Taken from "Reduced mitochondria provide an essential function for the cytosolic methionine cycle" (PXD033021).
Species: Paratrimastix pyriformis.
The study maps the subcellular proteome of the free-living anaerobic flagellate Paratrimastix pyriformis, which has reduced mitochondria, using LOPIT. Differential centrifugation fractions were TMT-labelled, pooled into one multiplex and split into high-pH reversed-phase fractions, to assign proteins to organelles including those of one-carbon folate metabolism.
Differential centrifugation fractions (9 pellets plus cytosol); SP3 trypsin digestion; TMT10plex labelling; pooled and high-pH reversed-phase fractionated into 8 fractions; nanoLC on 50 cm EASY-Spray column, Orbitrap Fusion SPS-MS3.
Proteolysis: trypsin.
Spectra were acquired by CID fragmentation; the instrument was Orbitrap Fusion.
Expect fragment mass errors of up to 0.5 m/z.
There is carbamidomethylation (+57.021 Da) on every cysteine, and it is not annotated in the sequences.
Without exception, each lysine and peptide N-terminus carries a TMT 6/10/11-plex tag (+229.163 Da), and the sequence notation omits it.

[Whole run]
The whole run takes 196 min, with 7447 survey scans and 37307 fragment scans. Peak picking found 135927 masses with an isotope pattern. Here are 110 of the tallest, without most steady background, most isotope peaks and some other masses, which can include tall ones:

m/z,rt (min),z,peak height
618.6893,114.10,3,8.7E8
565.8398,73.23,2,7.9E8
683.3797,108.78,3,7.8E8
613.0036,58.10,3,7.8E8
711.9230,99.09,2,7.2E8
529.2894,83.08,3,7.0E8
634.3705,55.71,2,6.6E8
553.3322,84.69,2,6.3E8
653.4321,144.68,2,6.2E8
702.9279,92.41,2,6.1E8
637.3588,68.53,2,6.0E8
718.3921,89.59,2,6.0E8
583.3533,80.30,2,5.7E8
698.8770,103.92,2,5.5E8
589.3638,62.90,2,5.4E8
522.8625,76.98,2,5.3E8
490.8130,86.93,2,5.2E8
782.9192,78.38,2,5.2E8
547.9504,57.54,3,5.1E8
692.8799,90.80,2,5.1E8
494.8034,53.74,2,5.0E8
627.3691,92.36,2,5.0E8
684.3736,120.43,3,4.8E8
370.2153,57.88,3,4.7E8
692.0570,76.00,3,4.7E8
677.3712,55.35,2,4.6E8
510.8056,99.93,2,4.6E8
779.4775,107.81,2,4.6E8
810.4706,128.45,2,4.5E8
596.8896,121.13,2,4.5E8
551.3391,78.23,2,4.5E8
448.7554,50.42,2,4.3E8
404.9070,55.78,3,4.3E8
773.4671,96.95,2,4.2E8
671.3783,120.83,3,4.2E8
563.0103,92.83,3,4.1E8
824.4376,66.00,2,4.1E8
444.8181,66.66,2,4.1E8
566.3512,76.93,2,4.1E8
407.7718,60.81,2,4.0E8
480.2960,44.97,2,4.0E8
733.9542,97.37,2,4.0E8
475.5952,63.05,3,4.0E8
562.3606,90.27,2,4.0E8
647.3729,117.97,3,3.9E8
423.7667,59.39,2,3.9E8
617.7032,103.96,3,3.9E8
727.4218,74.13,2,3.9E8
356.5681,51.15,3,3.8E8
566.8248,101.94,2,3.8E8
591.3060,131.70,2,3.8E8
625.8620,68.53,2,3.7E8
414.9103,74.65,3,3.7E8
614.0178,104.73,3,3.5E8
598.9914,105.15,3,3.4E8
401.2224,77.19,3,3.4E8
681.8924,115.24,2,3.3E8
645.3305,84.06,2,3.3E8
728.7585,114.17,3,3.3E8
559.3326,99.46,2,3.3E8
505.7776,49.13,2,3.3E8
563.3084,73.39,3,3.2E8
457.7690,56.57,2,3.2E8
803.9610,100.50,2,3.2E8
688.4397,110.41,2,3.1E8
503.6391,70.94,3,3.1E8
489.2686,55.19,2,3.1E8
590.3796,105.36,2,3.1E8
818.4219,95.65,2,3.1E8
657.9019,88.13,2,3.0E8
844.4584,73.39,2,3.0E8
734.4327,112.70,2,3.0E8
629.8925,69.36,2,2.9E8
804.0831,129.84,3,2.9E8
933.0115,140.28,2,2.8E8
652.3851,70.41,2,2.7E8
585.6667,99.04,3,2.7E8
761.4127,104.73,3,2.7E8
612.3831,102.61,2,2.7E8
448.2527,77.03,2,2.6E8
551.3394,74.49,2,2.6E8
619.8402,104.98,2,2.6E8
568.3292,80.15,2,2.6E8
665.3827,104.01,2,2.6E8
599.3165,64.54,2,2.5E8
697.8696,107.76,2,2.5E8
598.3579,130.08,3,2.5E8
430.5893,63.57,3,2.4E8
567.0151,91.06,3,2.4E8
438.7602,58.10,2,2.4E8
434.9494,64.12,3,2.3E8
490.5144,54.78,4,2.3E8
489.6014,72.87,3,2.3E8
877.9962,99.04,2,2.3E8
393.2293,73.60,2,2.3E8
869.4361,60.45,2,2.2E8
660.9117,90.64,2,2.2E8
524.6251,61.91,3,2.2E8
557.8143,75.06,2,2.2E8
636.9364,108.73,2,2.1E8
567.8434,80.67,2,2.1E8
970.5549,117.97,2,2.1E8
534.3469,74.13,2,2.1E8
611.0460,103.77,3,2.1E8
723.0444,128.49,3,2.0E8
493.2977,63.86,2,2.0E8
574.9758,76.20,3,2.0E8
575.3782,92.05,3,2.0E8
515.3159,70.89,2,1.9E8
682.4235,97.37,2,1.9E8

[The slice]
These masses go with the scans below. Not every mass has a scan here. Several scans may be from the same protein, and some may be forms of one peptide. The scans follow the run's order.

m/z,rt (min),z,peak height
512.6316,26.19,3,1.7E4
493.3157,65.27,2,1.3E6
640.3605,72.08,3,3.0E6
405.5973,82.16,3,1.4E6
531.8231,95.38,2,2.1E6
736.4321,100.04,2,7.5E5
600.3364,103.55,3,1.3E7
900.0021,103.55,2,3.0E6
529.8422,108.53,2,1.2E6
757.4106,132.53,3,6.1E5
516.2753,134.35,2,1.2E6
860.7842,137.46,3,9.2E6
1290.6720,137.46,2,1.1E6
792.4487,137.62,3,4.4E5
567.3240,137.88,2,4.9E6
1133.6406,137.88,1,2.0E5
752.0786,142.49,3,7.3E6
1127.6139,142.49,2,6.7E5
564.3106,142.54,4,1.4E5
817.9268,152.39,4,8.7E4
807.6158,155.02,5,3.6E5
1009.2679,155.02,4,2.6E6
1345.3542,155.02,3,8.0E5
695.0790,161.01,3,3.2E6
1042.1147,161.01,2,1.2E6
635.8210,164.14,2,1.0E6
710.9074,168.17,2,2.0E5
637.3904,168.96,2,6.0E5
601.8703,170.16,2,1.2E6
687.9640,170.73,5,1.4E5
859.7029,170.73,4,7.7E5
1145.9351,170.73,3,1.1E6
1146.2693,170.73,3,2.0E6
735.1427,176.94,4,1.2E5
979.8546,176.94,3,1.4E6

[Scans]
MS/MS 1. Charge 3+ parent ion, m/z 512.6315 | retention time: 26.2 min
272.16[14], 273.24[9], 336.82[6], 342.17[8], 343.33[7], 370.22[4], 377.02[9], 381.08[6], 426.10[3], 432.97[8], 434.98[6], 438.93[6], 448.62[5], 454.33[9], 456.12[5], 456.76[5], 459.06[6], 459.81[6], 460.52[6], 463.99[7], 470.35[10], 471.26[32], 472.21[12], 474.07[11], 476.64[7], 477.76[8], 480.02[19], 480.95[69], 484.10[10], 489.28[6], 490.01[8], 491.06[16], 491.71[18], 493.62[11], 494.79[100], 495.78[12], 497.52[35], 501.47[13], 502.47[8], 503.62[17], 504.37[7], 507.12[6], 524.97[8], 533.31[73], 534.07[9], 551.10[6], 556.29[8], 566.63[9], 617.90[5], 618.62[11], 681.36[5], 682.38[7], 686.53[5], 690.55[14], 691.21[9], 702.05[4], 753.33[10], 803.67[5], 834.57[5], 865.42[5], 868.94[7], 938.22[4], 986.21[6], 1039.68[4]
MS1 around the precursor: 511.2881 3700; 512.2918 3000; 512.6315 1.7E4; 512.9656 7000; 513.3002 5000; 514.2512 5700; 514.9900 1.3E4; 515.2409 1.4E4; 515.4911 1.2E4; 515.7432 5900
First choice: unassigned

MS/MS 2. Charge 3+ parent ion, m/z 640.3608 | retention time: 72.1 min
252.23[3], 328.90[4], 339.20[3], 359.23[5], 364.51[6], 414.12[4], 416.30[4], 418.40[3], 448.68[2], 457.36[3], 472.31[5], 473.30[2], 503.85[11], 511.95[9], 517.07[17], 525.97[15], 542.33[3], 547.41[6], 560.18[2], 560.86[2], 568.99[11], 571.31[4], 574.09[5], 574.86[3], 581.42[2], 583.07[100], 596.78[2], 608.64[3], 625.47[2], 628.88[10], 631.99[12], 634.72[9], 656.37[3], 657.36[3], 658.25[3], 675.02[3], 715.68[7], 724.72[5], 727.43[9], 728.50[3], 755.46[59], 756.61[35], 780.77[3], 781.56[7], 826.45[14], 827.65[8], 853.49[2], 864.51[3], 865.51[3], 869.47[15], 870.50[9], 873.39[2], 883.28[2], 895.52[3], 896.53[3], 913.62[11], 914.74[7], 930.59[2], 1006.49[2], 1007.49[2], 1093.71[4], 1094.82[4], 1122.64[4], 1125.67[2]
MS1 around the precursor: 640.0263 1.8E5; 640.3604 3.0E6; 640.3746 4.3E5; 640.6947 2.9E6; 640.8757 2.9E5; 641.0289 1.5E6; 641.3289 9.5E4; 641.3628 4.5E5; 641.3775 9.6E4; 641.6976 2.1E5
First choice: ALQNAVSHNPSVLPSR
Reliability: very strong
Source protein: Uncharacterized protein (PAPYR_10654, A0ABQ8U5H4)
Fragment annotation: 359.23 -> y3, 472.31 -> y4, 571.31 -> y5, 755.46 -> y7, 869.47 -> y8, 1006.49 -> y9, 503.85 -> y9++, 1093.71 -> y10, 547.41 -> y10++, 596.78 -> y11++, 542.33 -> b3, 656.37 -> b4, 727.43 -> b5, 826.45 -> b6, 913.62 -> b7, 525.97 -> b8++, 583.07 -> b9++, 675.02 -> b11++, 895.52 -> b7-H2O, 517.07 -> b8-H2O++, 634.72 -> precursor-H2O+++, 728.50 -> b5 iso1, 756.61 -> y7 iso1, 870.50 -> y8 iso1, 914.74 -> b7 iso1, 1007.49 -> y9 iso1

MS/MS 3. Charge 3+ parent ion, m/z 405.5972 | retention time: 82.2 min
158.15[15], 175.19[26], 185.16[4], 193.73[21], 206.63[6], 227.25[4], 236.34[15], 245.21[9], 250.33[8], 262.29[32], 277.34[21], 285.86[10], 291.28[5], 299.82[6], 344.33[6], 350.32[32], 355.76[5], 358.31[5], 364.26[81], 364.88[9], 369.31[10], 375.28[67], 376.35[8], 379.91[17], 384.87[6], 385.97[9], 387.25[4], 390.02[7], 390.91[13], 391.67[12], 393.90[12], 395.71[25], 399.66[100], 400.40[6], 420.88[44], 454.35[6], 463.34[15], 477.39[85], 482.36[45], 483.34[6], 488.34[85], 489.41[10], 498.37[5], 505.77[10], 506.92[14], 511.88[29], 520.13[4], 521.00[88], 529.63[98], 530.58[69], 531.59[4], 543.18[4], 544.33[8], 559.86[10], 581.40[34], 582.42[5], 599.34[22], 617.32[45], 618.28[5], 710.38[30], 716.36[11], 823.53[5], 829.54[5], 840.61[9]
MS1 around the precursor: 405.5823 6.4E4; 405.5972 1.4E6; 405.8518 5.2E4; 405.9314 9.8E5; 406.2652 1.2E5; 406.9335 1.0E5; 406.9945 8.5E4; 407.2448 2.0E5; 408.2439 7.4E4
First choice: RLVELLSR
Reliability: very strong
Source protein: Uncharacterized protein (PAPYR_10654, A0ABQ8U5H4)
Fragment annotation: 175.19 -> y1, 262.29 -> y2, 375.28 -> y3, 488.34 -> y4, 617.32 -> y5, 716.36 -> y6, 829.54 -> y7, 193.73 -> b1++, 250.33 -> b2++, 299.82 -> b3++, 364.26 -> b4++, 840.61 -> b5, 420.88 -> b5++, 477.39 -> b6++, 521.00 -> b7++, 158.15 -> y1-NH3, 599.34 -> y5-H2O, 482.36 -> b2-NH3, 581.40 -> b3-NH3, 823.53 -> b5-NH3, 511.88 -> b7-H2O++, 399.66 -> precursor-H2O+++, 376.35 -> y3 iso1, 483.34 -> b2-NH3 iso1, 489.41 -> y4 iso1, 582.42 -> b3-NH3 iso1, 618.28 -> y5 iso1

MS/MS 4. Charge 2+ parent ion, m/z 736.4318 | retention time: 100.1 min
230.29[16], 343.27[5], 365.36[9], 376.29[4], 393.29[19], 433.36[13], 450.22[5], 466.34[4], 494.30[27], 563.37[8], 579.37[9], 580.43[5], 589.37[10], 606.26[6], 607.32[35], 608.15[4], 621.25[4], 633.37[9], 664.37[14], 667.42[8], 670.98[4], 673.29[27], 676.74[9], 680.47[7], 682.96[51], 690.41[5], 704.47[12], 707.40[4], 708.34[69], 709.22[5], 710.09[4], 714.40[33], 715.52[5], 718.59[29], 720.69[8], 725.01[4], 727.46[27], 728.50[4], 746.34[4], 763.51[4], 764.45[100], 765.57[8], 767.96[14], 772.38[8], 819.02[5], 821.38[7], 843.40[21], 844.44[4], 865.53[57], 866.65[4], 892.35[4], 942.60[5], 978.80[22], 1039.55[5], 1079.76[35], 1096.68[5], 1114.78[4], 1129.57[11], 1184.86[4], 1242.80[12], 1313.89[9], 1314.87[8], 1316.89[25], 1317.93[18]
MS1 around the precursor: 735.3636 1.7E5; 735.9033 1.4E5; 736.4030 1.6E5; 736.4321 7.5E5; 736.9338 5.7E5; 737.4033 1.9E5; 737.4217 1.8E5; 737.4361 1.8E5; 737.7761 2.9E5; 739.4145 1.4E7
First choice: YTITPSFGK
Reliability: very strong
Source protein: Uncharacterized protein (PAPYR_10654, A0ABQ8U5H4)
Fragment annotation: 376.29 -> y1, 433.36 -> y2, 580.43 -> y3, 667.42 -> y4, 764.45 -> y5, 865.53 -> y6, 978.80 -> y7, 1079.76 -> y8, 393.29 -> b1, 494.30 -> b2, 607.32 -> b3, 708.34 -> b4, 1039.55 -> b7, 1096.68 -> b8, 563.37 -> y3-NH3, 589.37 -> b3-H2O, 690.41 -> b4-H2O, 365.36 -> a1, 466.34 -> a2, 579.37 -> a3, 680.47 -> a4, 727.46 -> precursor-H2O++, 608.15 -> b3 iso1, 709.22 -> b4 iso1, 765.57 -> y5 iso1, 866.65 -> y6 iso1

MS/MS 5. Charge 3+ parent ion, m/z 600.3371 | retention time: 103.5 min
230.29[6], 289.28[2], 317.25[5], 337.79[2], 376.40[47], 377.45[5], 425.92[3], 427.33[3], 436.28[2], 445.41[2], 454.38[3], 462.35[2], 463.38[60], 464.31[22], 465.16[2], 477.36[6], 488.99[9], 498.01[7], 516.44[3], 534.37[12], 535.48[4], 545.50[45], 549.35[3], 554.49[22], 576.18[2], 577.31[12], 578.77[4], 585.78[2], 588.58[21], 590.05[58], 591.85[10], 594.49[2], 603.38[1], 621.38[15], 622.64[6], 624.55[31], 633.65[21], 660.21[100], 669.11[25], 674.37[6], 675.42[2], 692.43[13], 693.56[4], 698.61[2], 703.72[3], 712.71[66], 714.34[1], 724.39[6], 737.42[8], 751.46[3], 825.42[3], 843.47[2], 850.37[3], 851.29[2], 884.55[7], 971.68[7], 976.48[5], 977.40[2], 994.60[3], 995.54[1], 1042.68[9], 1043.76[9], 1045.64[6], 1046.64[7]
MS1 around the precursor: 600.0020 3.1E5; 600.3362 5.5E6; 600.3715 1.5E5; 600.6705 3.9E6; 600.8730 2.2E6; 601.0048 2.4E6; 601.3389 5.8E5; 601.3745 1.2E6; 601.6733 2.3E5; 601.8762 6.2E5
First choice: SASEFVGSIASASK
Reliability: very strong
Source protein: Uncharacterized protein (PAPYR_10654, A0ABQ8U5H4)
Fragment annotation: 376.40 -> y1, 463.38 -> y2, 534.37 -> y3, 621.38 -> y4, 692.43 -> y5, 317.25 -> b1, 751.46 -> b5, 850.37 -> b6, 454.38 -> b7++, 994.60 -> b8, 498.01 -> b8++, 554.49 -> b9++, 590.05 -> b10++, 633.65 -> b11++, 669.11 -> b12++, 712.71 -> b13++, 674.37 -> y5-H2O, 976.48 -> b8-H2O, 488.99 -> b8-H2O++, 545.50 -> b9-H2O++, 624.55 -> b11-H2O++, 660.21 -> b12-H2O++, 377.45 -> y1 iso1, 464.31 -> y2 iso1, 535.48 -> y3 iso1, 693.56 -> y5 iso1, 851.29 -> b6 iso1, 977.40 -> b8-H2O iso1, 995.54 -> b8 iso1

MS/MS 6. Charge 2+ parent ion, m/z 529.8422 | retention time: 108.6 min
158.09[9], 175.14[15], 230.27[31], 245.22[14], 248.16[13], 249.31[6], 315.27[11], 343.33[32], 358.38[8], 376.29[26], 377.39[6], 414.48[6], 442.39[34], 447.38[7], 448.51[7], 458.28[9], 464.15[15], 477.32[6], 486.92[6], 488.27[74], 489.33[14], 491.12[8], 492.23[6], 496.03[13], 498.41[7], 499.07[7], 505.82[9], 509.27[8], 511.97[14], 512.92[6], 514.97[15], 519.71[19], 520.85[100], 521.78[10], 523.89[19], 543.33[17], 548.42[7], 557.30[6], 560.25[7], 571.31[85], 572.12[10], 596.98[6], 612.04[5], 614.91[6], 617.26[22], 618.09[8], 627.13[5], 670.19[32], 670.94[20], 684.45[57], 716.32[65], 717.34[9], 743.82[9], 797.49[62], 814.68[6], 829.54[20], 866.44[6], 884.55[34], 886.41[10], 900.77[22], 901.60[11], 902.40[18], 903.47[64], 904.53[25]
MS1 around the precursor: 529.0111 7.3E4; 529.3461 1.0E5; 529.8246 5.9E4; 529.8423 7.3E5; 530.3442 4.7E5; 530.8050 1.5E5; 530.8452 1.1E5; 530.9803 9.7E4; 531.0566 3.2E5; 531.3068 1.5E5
Compared with scan 3, the neutral mass is about 156.10 Da lighter. Recurring here: that scan's y1, y4, y5 and y6. Moved by the same mass: scan 3's b5 to 684.45 (b4 here).
First choice: LVELLSR
Reliability: very strong
Source protein: Uncharacterized protein (PAPYR_10654, A0ABQ8U5H4)
Fragment annotation: 175.14 -> y1, 488.27 -> y4, 617.26 -> y5, 716.32 -> y6, 343.33 -> b1, 442.39 -> b2, 571.31 -> b3, 684.45 -> b4, 797.49 -> b5, 884.55 -> b6, 158.09 -> y1-NH3, 866.44 -> b6-H2O, 315.27 -> a1, 543.33 -> a3, 520.85 -> precursor-H2O++, 489.33 -> y4 iso1, 572.12 -> b3 iso1, 618.09 -> y5 iso1, 717.34 -> y6 iso1

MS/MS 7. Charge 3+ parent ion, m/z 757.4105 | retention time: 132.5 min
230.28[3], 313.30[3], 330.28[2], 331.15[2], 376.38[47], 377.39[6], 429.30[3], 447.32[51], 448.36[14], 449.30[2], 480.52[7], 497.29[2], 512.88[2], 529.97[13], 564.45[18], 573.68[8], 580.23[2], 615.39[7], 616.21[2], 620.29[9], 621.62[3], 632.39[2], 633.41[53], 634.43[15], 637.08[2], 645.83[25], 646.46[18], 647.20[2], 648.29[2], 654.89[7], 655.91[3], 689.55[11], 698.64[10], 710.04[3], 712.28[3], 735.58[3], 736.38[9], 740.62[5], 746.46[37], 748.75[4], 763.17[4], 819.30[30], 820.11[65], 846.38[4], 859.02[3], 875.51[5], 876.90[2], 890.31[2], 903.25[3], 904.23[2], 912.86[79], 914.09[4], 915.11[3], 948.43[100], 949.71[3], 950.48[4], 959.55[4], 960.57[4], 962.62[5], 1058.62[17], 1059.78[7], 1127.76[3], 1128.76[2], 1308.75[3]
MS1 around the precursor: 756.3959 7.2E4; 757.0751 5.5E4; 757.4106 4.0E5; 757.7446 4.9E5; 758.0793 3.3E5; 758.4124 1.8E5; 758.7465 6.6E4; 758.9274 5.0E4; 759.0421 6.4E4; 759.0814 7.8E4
First choice: M(+15.99)ATAPEIVSYSELWAK
Reliability: very strong
Source protein: Uncharacterized protein (PAPYR_10654, A0ABQ8U5H4)
Fragment annotation: 376.38 -> y1, 447.32 -> y2, 633.41 -> y3, 746.46 -> y4, 875.51 -> y5, 962.62 -> y6, 620.29 -> b4, 846.38 -> b6, 959.55 -> b7, 1058.62 -> b8, 529.97 -> b8++, 1308.75 -> b10, 654.89 -> b10++, 698.64 -> b11++, 819.30 -> b13++, 912.86 -> b14++, 948.43 -> b15++, 615.39 -> y3-H2O, 564.45 -> b9-H2O++, 645.83 -> b10-H2O++, 689.55 -> b11-H2O++ or a5, 616.21 -> y3-H2O iso1, 634.43 -> y3 iso1, 1059.78 -> b8 iso1

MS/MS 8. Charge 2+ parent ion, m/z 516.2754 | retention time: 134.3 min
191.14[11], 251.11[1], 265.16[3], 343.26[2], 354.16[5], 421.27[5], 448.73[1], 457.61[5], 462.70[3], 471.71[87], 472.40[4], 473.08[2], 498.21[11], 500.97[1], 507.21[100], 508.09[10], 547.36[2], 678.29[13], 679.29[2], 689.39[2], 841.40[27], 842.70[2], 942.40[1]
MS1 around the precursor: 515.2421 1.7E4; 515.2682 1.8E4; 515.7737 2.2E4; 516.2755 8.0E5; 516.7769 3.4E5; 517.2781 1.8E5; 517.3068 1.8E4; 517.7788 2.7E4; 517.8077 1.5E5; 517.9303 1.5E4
First choice: IFGMYTA
Reliability: very strong
Source protein: Uncharacterized protein (PAPYR_10654, A0ABQ8U5H4)
Fragment annotation: 191.14 -> y2, 354.16 -> y3, 689.39 -> y6, 343.26 -> b1, 547.36 -> b3, 678.29 -> b4, 841.40 -> b5, 942.40 -> b6, 472.40 -> b2-H2O, 507.21 -> precursor-H2O++, 679.29 -> b4 iso1

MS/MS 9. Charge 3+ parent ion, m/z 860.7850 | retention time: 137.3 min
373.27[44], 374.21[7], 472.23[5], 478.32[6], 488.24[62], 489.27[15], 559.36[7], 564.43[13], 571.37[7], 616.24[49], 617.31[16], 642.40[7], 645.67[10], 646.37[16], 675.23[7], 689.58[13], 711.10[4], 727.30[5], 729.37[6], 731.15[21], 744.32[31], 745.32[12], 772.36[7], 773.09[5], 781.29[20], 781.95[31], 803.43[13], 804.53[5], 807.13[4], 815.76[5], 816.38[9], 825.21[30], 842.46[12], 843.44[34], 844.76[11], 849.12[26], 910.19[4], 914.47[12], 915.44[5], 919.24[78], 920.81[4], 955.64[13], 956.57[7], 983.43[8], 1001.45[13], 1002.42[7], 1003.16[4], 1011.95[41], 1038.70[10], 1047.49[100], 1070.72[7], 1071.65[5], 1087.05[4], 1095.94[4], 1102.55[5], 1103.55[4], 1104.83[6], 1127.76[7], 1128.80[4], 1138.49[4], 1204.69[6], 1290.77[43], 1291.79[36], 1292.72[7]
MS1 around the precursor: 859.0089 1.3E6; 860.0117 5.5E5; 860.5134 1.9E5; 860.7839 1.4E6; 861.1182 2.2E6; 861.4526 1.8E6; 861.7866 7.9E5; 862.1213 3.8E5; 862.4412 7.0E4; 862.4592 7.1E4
First choice: EIVASLLDGYSTTSAVQGADPTR
Reliability: very strong
Source protein: Uncharacterized protein (PAPYR_10654, A0ABQ8U5H4)
Fragment annotation: 373.27 -> y3, 488.24 -> y4, 559.36 -> y5, 616.24 -> y6, 744.32 -> y7, 843.44 -> y8, 914.47 -> y9, 1001.45 -> y10, 1102.55 -> y11, 472.23 -> b2, 571.37 -> b3, 642.40 -> b4, 729.37 -> b5, 842.46 -> b6, 955.64 -> b7, 1070.72 -> b8, 1127.76 -> b9, 564.43 -> b9++, 689.58 -> b11++, 919.24 -> b16++, 1011.95 -> b18++, 1047.49 -> b19++, 731.15 -> b12-H2O++, 825.21 -> b14-H2O++, 1290.77 -> b10 or y13, 374.21 -> y3 iso1, 489.27 -> y4 iso1, 617.31 -> y6 iso1, 745.32 -> y7 iso1, 915.44 -> y9 iso1, 956.57 -> b7 iso1, 1002.42 -> y10 iso1, 1071.65 -> b8 iso1, 1103.55 -> y11 iso1, 1128.80 -> b9 iso1

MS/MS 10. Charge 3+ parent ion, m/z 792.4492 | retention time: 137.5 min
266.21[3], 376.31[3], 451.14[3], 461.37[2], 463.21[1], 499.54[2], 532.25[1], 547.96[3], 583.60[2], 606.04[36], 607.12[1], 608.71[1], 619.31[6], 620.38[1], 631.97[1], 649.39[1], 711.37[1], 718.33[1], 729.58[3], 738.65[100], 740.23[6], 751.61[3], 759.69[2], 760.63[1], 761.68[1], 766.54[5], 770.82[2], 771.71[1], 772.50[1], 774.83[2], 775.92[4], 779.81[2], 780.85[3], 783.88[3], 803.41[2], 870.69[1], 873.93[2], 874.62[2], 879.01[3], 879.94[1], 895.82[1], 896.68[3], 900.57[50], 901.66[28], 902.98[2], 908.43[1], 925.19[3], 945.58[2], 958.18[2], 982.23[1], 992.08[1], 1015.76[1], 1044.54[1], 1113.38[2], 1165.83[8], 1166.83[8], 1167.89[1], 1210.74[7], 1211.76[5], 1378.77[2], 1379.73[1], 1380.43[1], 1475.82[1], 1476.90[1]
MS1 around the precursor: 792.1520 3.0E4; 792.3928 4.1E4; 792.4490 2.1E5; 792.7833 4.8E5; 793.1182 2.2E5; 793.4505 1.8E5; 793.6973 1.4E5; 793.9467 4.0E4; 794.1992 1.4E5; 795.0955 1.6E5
First choice: LYIPALPPAPPAAAGDVAATGGR
Reliability: strong
Source protein: Uncharacterized protein (PAPYR_4617, A0ABQ8UJC0)
Fragment annotation: 803.41 -> y9, 874.62 -> y10, 1210.74 -> y14, 606.04 -> y14++, 738.65 -> y17++, 879.01 -> y20++, 619.31 -> b3, 900.57 -> b6, 1165.83 -> b9, 751.61 -> b13++, 620.38 -> b3 iso1, 901.66 -> b6 iso1, 1211.76 -> y14 iso1

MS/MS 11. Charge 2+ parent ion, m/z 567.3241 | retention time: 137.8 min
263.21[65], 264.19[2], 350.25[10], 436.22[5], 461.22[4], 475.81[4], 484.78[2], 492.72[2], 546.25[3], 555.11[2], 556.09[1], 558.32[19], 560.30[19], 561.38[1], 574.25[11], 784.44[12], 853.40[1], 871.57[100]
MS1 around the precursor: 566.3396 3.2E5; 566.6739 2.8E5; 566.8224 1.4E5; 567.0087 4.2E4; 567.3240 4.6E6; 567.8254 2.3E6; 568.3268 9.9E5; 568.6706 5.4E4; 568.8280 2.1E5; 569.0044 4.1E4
First choice: SGSLPLSPF
Reliability: very strong
Source protein: Uncharacterized protein (PAPYR_10654, A0ABQ8U5H4)
Fragment annotation: 263.21 -> y2, 350.25 -> y3, 560.30 -> y5, 461.22 -> b3, 574.25 -> b4, 784.44 -> b6, 871.57 -> b7, 546.25 -> a4, 558.32 -> precursor-H2O++, 561.38 -> y5 iso1

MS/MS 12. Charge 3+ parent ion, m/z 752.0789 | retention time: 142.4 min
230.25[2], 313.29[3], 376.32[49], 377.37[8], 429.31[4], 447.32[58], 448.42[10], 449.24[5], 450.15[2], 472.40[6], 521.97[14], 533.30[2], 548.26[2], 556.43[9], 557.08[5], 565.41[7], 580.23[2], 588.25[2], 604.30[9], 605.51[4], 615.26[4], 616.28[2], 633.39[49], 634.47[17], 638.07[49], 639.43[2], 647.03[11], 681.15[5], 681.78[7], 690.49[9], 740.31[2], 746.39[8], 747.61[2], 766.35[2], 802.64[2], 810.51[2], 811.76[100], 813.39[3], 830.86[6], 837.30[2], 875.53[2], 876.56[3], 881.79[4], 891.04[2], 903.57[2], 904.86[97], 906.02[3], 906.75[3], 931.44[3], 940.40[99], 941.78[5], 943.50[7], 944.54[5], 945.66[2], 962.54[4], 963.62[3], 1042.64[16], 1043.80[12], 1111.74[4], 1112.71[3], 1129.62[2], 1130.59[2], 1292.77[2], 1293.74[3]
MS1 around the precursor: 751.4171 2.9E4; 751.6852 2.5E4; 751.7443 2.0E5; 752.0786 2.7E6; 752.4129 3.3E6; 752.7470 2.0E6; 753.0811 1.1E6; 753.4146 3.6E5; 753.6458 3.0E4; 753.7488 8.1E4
Relative to scan 7, this peptide measures about 15.99 Da lighter. The peaks in common include that scan's y1, y2, y3, y5 and y6. Shifted by that mass, divided by the ion's charge: scan 7's b4 to 604.30, b7 to 943.50, b8 to 1042.64, b8++ to 521.97, b10 to 1292.77.
First choice: MATAPEIVSYSELWAK
Reliability: very strong
Source protein: Uncharacterized protein (PAPYR_10654, A0ABQ8U5H4)
Fragment annotation: 376.32 -> y1, 447.32 -> y2, 633.39 -> y3, 875.53 -> y5, 962.54 -> y6, 533.30 -> b3, 604.30 -> b4, 943.50 -> b7, 1042.64 -> b8, 521.97 -> b8++, 1129.62 -> b9, 565.41 -> b9++, 1292.77 -> b10, 647.03 -> b10++, 690.49 -> b11++, 811.76 -> b13++, 904.86 -> b14++, 940.40 -> b15++, 429.31 -> y2-H2O, 1293.74 -> y9-H2O, 556.43 -> b9-H2O++, 638.07 -> b10-H2O++, 377.37 -> y1 iso1, 448.42 -> y2 iso1, 634.47 -> y3 iso1, 1043.80 -> b8 iso1, 1130.59 -> b9 iso1

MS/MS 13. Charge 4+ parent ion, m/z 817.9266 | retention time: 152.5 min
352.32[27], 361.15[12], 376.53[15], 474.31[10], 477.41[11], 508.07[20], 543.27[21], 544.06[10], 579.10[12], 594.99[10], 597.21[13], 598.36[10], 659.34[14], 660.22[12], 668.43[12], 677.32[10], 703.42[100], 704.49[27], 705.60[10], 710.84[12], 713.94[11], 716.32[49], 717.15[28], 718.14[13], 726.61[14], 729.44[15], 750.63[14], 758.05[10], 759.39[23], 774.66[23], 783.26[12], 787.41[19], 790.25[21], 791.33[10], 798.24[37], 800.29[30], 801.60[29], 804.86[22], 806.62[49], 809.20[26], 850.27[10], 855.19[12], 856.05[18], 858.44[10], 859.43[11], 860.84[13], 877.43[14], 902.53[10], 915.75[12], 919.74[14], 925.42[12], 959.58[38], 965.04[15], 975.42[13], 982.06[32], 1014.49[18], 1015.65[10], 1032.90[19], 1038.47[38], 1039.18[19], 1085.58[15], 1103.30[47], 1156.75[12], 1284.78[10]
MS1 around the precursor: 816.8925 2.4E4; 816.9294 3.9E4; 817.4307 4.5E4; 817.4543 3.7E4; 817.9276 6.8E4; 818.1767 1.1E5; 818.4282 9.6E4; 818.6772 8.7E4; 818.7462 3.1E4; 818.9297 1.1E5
First choice: SADLLADVAAQM(+15.99)QPFLFQEASSPETK
Reliability: very strong
Source protein: Uncharacterized protein (PAPYR_10654, A0ABQ8U5H4)
Fragment annotation: 477.41 -> y2, 703.42 -> y4, 352.32 -> y4++, 790.25 -> y5, 877.43 -> y6, 919.74 -> y14++, 729.44 -> b5, 800.29 -> b6, 1014.49 -> b8, 1085.58 -> b9, 1284.78 -> b11, 716.32 -> b12++, 902.53 -> b15++, 859.43 -> y6-H2O, 704.49 -> y4 iso1, 791.33 -> y5 iso1, 1015.65 -> b8 iso1

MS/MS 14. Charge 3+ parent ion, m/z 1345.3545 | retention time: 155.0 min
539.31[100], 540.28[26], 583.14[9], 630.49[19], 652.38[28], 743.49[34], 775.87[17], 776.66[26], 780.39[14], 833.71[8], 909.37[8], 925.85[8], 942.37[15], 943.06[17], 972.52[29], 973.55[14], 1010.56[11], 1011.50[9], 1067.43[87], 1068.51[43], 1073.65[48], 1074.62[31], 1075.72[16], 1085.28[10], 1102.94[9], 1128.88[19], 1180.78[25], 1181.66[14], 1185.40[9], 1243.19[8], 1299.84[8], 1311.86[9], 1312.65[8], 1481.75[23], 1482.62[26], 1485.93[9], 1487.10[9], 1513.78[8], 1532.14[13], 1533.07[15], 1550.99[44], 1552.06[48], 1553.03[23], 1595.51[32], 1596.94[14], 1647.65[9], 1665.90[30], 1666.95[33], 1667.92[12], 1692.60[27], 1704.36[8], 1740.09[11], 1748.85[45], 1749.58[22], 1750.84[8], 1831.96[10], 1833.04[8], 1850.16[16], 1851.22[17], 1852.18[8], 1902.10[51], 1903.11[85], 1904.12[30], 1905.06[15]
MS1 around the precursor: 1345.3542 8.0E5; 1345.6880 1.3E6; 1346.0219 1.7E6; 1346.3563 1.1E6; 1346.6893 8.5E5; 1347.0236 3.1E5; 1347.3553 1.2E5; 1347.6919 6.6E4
First choice: TEAVLTQTPEGEEDTAPSVALDPCLGLTEGALPGPLR
Reliability: very strong
Source protein: Uncharacterized protein (PAPYR_10654, A0ABQ8U5H4)
Fragment annotation: 539.31 -> y5, 652.38 -> y6, 780.39 -> y8, 909.37 -> y9, 1010.56 -> y10, 1180.78 -> y12, 1550.99 -> y15, 775.87 -> y15++, 1665.90 -> y16, 833.71 -> y16++, 1850.16 -> y18, 925.85 -> y18++, 1067.43 -> y21++, 1102.94 -> y22++, 1532.14 -> y30++, 1595.51 -> y31++, 630.49 -> b4, 743.49 -> b5, 972.52 -> b7, 1073.65 -> b8, 1299.84 -> b10, 1485.93 -> b12, 1902.10 -> b16, 1128.88 -> b20++, 1185.40 -> b21++, 1748.85 -> b32++, 1596.94 -> b13-H2O, 540.28 -> y5 iso1, 973.55 -> b7 iso1, 1011.50 -> y10 iso1, 1074.62 -> b8 iso1, 1181.66 -> y12 iso1, 1487.10 -> b12 iso1, 1552.06 -> y15 iso1, 1666.95 -> y16 iso1, 1851.22 -> y18 iso1

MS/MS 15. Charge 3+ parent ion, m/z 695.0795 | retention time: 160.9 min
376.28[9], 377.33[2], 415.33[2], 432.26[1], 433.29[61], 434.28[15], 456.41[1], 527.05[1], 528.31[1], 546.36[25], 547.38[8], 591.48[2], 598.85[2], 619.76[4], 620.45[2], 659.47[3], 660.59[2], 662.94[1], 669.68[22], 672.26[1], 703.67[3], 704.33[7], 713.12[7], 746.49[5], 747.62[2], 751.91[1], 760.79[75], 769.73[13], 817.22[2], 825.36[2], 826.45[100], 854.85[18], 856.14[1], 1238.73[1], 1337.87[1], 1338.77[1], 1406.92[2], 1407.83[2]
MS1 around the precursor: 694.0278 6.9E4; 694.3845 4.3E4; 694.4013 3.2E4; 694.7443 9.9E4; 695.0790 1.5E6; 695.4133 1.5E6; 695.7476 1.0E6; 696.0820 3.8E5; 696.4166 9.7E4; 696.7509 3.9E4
First choice: LLSFGTGFEGVSILGK
Reliability: very strong
Source protein: Uncharacterized protein (PAPYR_10654, A0ABQ8U5H4)
Fragment annotation: 376.28 -> y1, 433.29 -> y2, 546.36 -> y3, 659.47 -> y4, 746.49 -> y5, 591.48 -> b9++, 1238.73 -> b10, 619.76 -> b10++, 669.68 -> b11++, 713.12 -> b12++, 769.73 -> b13++, 826.45 -> b14++, 854.85 -> b15++, 760.79 -> b13-H2O++, 817.22 -> b14-H2O++, 377.33 -> y1 iso1, 434.28 -> y2 iso1, 547.38 -> y3 iso1, 660.59 -> y4 iso1, 747.62 -> y5 iso1

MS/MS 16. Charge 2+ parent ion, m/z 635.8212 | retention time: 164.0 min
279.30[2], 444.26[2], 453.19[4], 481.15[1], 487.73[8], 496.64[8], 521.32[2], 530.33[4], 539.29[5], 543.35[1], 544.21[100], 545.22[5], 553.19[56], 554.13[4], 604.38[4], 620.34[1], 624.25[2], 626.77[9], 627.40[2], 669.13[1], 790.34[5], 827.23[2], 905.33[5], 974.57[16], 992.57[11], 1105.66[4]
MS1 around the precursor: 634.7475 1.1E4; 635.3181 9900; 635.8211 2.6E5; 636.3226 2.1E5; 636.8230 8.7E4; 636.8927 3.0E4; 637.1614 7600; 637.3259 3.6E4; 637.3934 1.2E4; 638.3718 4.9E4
First choice: TICWDSLF
Reliability: very strong
Source protein: Uncharacterized protein (PAPYR_10654, A0ABQ8U5H4)
Fragment annotation: 444.26 -> b2, 604.38 -> b3, 790.34 -> b4, 905.33 -> b5, 992.57 -> b6, 1105.66 -> b7, 974.57 -> b6-H2O, 626.77 -> precursor-H2O++

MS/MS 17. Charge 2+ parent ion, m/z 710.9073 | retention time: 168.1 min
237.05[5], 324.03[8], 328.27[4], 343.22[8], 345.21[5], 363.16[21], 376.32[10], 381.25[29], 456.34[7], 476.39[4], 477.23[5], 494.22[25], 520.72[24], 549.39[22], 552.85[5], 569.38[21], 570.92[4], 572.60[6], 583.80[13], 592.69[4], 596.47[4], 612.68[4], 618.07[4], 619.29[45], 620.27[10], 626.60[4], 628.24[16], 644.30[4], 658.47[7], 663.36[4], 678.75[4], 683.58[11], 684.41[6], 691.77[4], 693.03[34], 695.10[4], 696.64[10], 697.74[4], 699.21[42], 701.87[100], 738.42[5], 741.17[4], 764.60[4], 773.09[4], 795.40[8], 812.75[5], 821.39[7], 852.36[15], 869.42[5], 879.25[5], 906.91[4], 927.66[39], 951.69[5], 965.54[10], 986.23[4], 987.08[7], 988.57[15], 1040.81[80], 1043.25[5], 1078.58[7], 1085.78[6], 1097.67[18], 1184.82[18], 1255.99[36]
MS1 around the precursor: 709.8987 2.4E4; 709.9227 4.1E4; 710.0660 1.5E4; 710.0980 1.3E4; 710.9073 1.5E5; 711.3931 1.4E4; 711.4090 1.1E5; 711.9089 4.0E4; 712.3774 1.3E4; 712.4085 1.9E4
First choice: LLLGGPFLGSAM(+15.99)
Reliability: very strong
Source protein: Uncharacterized protein (PAPYR_10654, A0ABQ8U5H4)
Fragment annotation: 237.05 -> y2, 324.03 -> y3, 381.25 -> y4, 494.22 -> y5, 738.42 -> y7, 795.40 -> y8, 852.36 -> y9, 965.54 -> y10, 1078.58 -> y11, 343.22 -> b1, 456.34 -> b2, 569.38 -> b3, 626.60 -> b4, 683.58 -> b5, 927.66 -> b7, 1040.81 -> b8, 1097.67 -> b9, 1184.82 -> b10, 1255.99 -> b11, 363.16 -> y4-H2O, 476.39 -> y5-H2O, 701.87 -> precursor-H2O++, 684.41 -> b5 iso1

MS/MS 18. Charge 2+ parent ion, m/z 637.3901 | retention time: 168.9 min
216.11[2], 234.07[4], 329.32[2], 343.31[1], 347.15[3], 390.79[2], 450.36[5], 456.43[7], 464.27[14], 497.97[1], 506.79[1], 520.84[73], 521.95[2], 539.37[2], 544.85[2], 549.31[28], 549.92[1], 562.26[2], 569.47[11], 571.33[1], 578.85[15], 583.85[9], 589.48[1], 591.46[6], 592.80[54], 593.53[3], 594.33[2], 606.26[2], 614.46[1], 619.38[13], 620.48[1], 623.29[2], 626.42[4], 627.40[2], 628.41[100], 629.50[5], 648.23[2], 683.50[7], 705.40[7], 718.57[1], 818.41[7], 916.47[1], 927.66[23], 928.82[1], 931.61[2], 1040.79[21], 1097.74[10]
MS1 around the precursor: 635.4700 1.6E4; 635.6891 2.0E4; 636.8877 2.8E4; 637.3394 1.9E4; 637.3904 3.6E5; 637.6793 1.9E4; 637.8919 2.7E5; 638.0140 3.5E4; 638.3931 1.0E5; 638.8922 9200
Against scan 17, the neutral mass is about 147.03 Da lighter. Recurring here: scan 17's b2, b3, b4, b5, b7, b8 and b9. Shifted by that mass: scan 17's y4 to 234.07 (y3 here), y5 to 347.15 (y4 here), y7 to 591.46 (y6 here), y9 to 705.40 (y8 here), y10 to 818.41 (y9 here).
First choice: LLLGGPFLGSA
Reliability: very strong
Source protein: Uncharacterized protein (PAPYR_10654, A0ABQ8U5H4)
Fragment annotation: 234.07 -> y3, 347.15 -> y4, 591.46 -> y6, 705.40 -> y8, 818.41 -> y9, 931.61 -> y10, 456.43 -> b2, 569.47 -> b3, 626.42 -> b4, 683.50 -> b5, 927.66 -> b7, 1040.79 -> b8, 1097.74 -> b9, 216.11 -> y3-H2O, 628.41 -> precursor-H2O++, 627.40 -> b4 iso1, 928.82 -> b7 iso1

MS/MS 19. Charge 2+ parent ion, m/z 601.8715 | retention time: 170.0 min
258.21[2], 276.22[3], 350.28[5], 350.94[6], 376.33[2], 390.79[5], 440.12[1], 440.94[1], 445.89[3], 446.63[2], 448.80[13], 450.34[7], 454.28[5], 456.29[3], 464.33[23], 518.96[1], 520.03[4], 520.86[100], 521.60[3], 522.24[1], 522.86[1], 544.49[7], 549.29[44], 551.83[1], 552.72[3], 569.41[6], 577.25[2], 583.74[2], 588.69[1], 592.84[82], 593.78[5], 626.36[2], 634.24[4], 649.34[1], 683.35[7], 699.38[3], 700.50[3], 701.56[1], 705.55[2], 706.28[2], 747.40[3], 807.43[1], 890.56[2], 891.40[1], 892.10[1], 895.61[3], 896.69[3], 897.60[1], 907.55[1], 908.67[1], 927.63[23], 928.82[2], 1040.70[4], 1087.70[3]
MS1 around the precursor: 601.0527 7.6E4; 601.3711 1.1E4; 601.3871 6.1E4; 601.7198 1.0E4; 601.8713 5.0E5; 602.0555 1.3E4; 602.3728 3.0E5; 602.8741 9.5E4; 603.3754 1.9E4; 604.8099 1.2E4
Relative to scan 18, this peptide measures about 71.04 Da lighter. Recurring here: that scan's b2, b3, b5, b7 and b8. Moved by the same mass: that scan's y4 to 276.22 (y3 here), y8 to 634.24 (y7 here), y9 to 747.40 (y8 here).
First choice: LLLGGPFLGS
Reliability: very strong
Source protein: Uncharacterized protein (PAPYR_10654, A0ABQ8U5H4)
Fragment annotation: 276.22 -> y3, 577.25 -> y6, 634.24 -> y7, 747.40 -> y8, 456.29 -> b2, 569.41 -> b3, 683.35 -> b5, 927.63 -> b7, 1040.70 -> b8, 592.84 -> precursor-H2O++, 928.82 -> b7 iso1

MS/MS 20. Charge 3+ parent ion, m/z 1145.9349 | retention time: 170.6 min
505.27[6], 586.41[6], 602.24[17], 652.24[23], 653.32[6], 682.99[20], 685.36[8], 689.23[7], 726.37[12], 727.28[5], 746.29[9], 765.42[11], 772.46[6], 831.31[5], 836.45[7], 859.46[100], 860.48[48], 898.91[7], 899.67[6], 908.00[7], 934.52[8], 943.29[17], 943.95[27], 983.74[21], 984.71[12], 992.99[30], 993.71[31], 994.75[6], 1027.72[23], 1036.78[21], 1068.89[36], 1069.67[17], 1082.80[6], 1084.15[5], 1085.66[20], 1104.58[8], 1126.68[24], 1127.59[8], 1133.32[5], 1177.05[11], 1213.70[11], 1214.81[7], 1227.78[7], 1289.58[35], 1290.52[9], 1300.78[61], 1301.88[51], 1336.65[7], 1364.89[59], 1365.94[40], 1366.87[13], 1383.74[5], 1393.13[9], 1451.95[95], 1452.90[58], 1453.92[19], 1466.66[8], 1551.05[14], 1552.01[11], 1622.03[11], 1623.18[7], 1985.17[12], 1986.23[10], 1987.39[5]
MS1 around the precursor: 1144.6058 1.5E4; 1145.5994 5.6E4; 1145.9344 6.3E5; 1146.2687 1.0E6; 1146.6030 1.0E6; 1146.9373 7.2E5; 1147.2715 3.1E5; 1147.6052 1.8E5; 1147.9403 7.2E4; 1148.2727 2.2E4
First choice: SDAVSGLPESGAPCGSLAVSPNAVFALFEK
Reliability: very strong
Source protein: Uncharacterized protein (PAPYR_10654, A0ABQ8U5H4)
Fragment annotation: 505.27 -> y2, 652.24 -> y3, 765.42 -> y4, 836.45 -> y5, 983.74 -> y6, 1082.80 -> y7, 1364.89 -> y10, 682.99 -> y10++, 1451.95 -> y11, 726.37 -> y11++, 1551.05 -> y12, 1622.03 -> y13, 1068.89 -> y18++, 1104.58 -> y19++, 1289.58 -> y23++, 602.24 -> b4, 689.23 -> b5, 746.29 -> b6, 859.46 -> b7, 1085.66 -> b9, 908.00 -> b17++, 943.95 -> b18++, 1985.17 -> b19, 992.99 -> b19++, 1036.78 -> b20++, 1393.13 -> b27++, 1466.66 -> b28++, 934.52 -> b18-H2O++, 1027.72 -> b20-H2O++, 1383.74 -> b27-H2O++, 1300.78 -> b12 or b25++, 653.32 -> y3 iso1, 860.48 -> b7 iso1, 984.71 -> y6 iso1, 1365.94 -> y10 iso1, 1452.90 -> y11 iso1, 1552.01 -> y12 iso1, 1623.18 -> y13 iso1, 1986.23 -> b19 iso1

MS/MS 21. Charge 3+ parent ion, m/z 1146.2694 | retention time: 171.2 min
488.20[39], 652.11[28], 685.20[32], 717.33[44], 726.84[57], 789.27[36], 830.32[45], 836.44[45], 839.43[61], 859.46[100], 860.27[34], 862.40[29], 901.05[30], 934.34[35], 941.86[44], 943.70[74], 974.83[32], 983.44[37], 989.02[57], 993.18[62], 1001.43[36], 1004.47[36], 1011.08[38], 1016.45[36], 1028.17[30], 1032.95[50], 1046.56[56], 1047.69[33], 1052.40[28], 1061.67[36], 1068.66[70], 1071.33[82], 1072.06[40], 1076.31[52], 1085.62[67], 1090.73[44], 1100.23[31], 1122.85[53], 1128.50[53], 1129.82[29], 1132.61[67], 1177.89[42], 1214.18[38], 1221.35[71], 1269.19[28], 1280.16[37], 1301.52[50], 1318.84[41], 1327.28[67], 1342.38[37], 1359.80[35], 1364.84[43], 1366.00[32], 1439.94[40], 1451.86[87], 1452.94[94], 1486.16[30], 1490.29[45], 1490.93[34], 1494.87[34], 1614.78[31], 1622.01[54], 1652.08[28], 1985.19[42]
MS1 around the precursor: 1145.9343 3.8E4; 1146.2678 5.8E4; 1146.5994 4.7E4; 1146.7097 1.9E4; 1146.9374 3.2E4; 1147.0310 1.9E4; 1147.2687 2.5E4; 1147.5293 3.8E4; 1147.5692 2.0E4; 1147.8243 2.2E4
First choice: SDAVSGLPESGAPCGSLAVSPNAVFALFEK isolated at M+1
Reliability: strong
Source protein: Uncharacterized protein (PAPYR_10654, A0ABQ8U5H4)
Fragment annotation: 652.11 -> y3, 836.44 -> y5, 983.44 -> y6, 1364.84 -> y10, 1451.86 -> y11, 1622.01 -> y13, 1068.66 -> y18++, 1132.61 -> y20++, 859.46 -> b7, 1085.62 -> b9, 1614.78 -> b15, 943.70 -> b18++, 1985.19 -> b19, 993.18 -> b19++, 1177.89 -> b23++, 1076.31 -> b21-H2O++, 860.27 -> b7 iso1, 1366.00 -> y10 iso1, 1452.94 -> y11 iso1

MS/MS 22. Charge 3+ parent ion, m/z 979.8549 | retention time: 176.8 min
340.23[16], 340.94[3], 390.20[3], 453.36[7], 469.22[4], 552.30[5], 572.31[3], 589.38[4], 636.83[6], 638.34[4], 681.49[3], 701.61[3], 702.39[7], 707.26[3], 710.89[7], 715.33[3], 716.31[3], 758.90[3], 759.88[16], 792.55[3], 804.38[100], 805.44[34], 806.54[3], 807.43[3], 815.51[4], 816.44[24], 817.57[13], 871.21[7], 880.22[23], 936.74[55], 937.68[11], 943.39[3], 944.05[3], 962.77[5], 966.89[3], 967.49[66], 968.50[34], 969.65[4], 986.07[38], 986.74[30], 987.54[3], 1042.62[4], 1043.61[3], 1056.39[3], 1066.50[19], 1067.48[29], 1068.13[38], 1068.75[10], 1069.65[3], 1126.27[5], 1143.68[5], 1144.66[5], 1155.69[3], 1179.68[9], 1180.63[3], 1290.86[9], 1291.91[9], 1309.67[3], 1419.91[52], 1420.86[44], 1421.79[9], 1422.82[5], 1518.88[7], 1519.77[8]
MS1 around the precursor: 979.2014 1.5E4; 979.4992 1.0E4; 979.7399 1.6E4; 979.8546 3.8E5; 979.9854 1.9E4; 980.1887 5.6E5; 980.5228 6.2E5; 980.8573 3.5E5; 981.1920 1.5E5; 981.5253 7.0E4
First choice: FLVLNPETFEPLEIVYPSTESQR
Reliability: very strong
Source protein: Uncharacterized protein (PAPYR_10654, A0ABQ8U5H4)
Fragment annotation: 390.20 -> y3, 707.26 -> y6, 804.38 -> y7, 967.49 -> y8, 1066.50 -> y9, 1179.68 -> y10, 1518.88 -> y13, 759.88 -> y13++, 589.38 -> b3, 816.44 -> b5, 1042.62 -> b7, 1143.68 -> b8, 1290.86 -> b9, 1419.91 -> b10, 758.90 -> b11++, 880.22 -> b13++, 936.74 -> b14++, 986.07 -> b15++, 1067.48 -> b16++, 871.21 -> b13-H2O++, 805.44 -> y7 iso1, 817.57 -> b5 iso1, 968.50 -> y8 iso1, 1043.61 -> b7 iso1, 1180.63 -> y10 iso1, 1420.86 -> b10 iso1, 1519.77 -> y13 iso1

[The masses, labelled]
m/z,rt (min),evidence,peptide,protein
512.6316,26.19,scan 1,unassigned,-
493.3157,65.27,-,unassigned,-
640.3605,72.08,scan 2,ALQNAVSHNPSVLPSR,Uncharacterized protein (A0ABQ8U5H4)
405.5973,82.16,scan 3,RLVELLSR,Uncharacterized protein (A0ABQ8U5H4)
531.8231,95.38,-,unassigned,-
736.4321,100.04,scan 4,YTITPSFGK,Uncharacterized protein (A0ABQ8U5H4)
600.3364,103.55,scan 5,SASEFVGSIASASK,Uncharacterized protein (A0ABQ8U5H4)
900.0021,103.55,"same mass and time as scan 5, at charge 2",SASEFVGSIASASK,Uncharacterized protein (A0ABQ8U5H4)
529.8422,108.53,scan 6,LVELLSR,Uncharacterized protein (A0ABQ8U5H4)
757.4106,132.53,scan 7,M(+15.99)ATAPEIVSYSELWAK,Uncharacterized protein (A0ABQ8U5H4)
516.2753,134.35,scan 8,IFGMYTA,Uncharacterized protein (A0ABQ8U5H4)
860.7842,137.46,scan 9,EIVASLLDGYSTTSAVQGADPTR,Uncharacterized protein (A0ABQ8U5H4)
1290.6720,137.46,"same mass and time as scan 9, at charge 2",EIVASLLDGYSTTSAVQGADPTR,Uncharacterized protein (A0ABQ8U5H4)
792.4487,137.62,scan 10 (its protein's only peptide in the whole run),LYIPALPPAPPAAAGDVAATGGR,Uncharacterized protein (A0ABQ8UJC0) (rests on one peptide)
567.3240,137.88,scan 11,SGSLPLSPF,Uncharacterized protein (A0ABQ8U5H4)
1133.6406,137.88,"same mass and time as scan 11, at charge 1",SGSLPLSPF,Uncharacterized protein (A0ABQ8U5H4)
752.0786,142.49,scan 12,MATAPEIVSYSELWAK,Uncharacterized protein (A0ABQ8U5H4)
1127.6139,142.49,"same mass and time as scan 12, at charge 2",MATAPEIVSYSELWAK,Uncharacterized protein (A0ABQ8U5H4)
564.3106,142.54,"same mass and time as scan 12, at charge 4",MATAPEIVSYSELWAK,Uncharacterized protein (A0ABQ8U5H4)
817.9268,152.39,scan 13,SADLLADVAAQM(+15.99)QPFLFQEASSPETK,Uncharacterized protein (A0ABQ8U5H4)
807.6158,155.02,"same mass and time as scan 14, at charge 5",TEAVLTQTPEGEEDTAPSVALDPCLGLTEGALPGPLR,Uncharacterized protein (A0ABQ8U5H4)
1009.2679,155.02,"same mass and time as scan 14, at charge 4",TEAVLTQTPEGEEDTAPSVALDPCLGLTEGALPGPLR,Uncharacterized protein (A0ABQ8U5H4)
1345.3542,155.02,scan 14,TEAVLTQTPEGEEDTAPSVALDPCLGLTEGALPGPLR,Uncharacterized protein (A0ABQ8U5H4)
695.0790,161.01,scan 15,LLSFGTGFEGVSILGK,Uncharacterized protein (A0ABQ8U5H4)
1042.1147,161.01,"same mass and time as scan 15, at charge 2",LLSFGTGFEGVSILGK,Uncharacterized protein (A0ABQ8U5H4)
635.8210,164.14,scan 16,TICWDSLF,Uncharacterized protein (A0ABQ8U5H4)
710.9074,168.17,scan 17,LLLGGPFLGSAM(+15.99),Uncharacterized protein (A0ABQ8U5H4)
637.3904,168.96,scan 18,LLLGGPFLGSA,Uncharacterized protein (A0ABQ8U5H4)
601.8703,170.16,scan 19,LLLGGPFLGS,Uncharacterized protein (A0ABQ8U5H4)
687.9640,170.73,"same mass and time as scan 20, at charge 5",SDAVSGLPESGAPCGSLAVSPNAVFALFEK,Uncharacterized protein (A0ABQ8U5H4)
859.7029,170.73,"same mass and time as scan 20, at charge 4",SDAVSGLPESGAPCGSLAVSPNAVFALFEK,Uncharacterized protein (A0ABQ8U5H4)
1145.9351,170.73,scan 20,SDAVSGLPESGAPCGSLAVSPNAVFALFEK,Uncharacterized protein (A0ABQ8U5H4)
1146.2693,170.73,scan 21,SDAVSGLPESGAPCGSLAVSPNAVFALFEK isolated at M+1,Uncharacterized protein (A0ABQ8U5H4)
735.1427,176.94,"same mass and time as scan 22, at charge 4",FLVLNPETFEPLEIVYPSTESQR,Uncharacterized protein (A0ABQ8U5H4)
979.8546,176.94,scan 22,FLVLNPETFEPLEIVYPSTESQR,Uncharacterized protein (A0ABQ8U5H4)

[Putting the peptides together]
- Scans 2, 3, 4, 5, 6, 7, 8, 9, 11, 12, 13, 14, 15, 16, 17, 18, 19, 20, 21 and 22: 18 peptides of Uncharacterized protein (PAPYR_10654, A0ABQ8U5H4). These scans cover residues 61-68, 121-134, 257-286, 288-303, 322-330, 340-374, 599-607, 801-823, 841-863, 902-909, 973-998, 1711-1747 and 1764-1779 of its 2111 residues.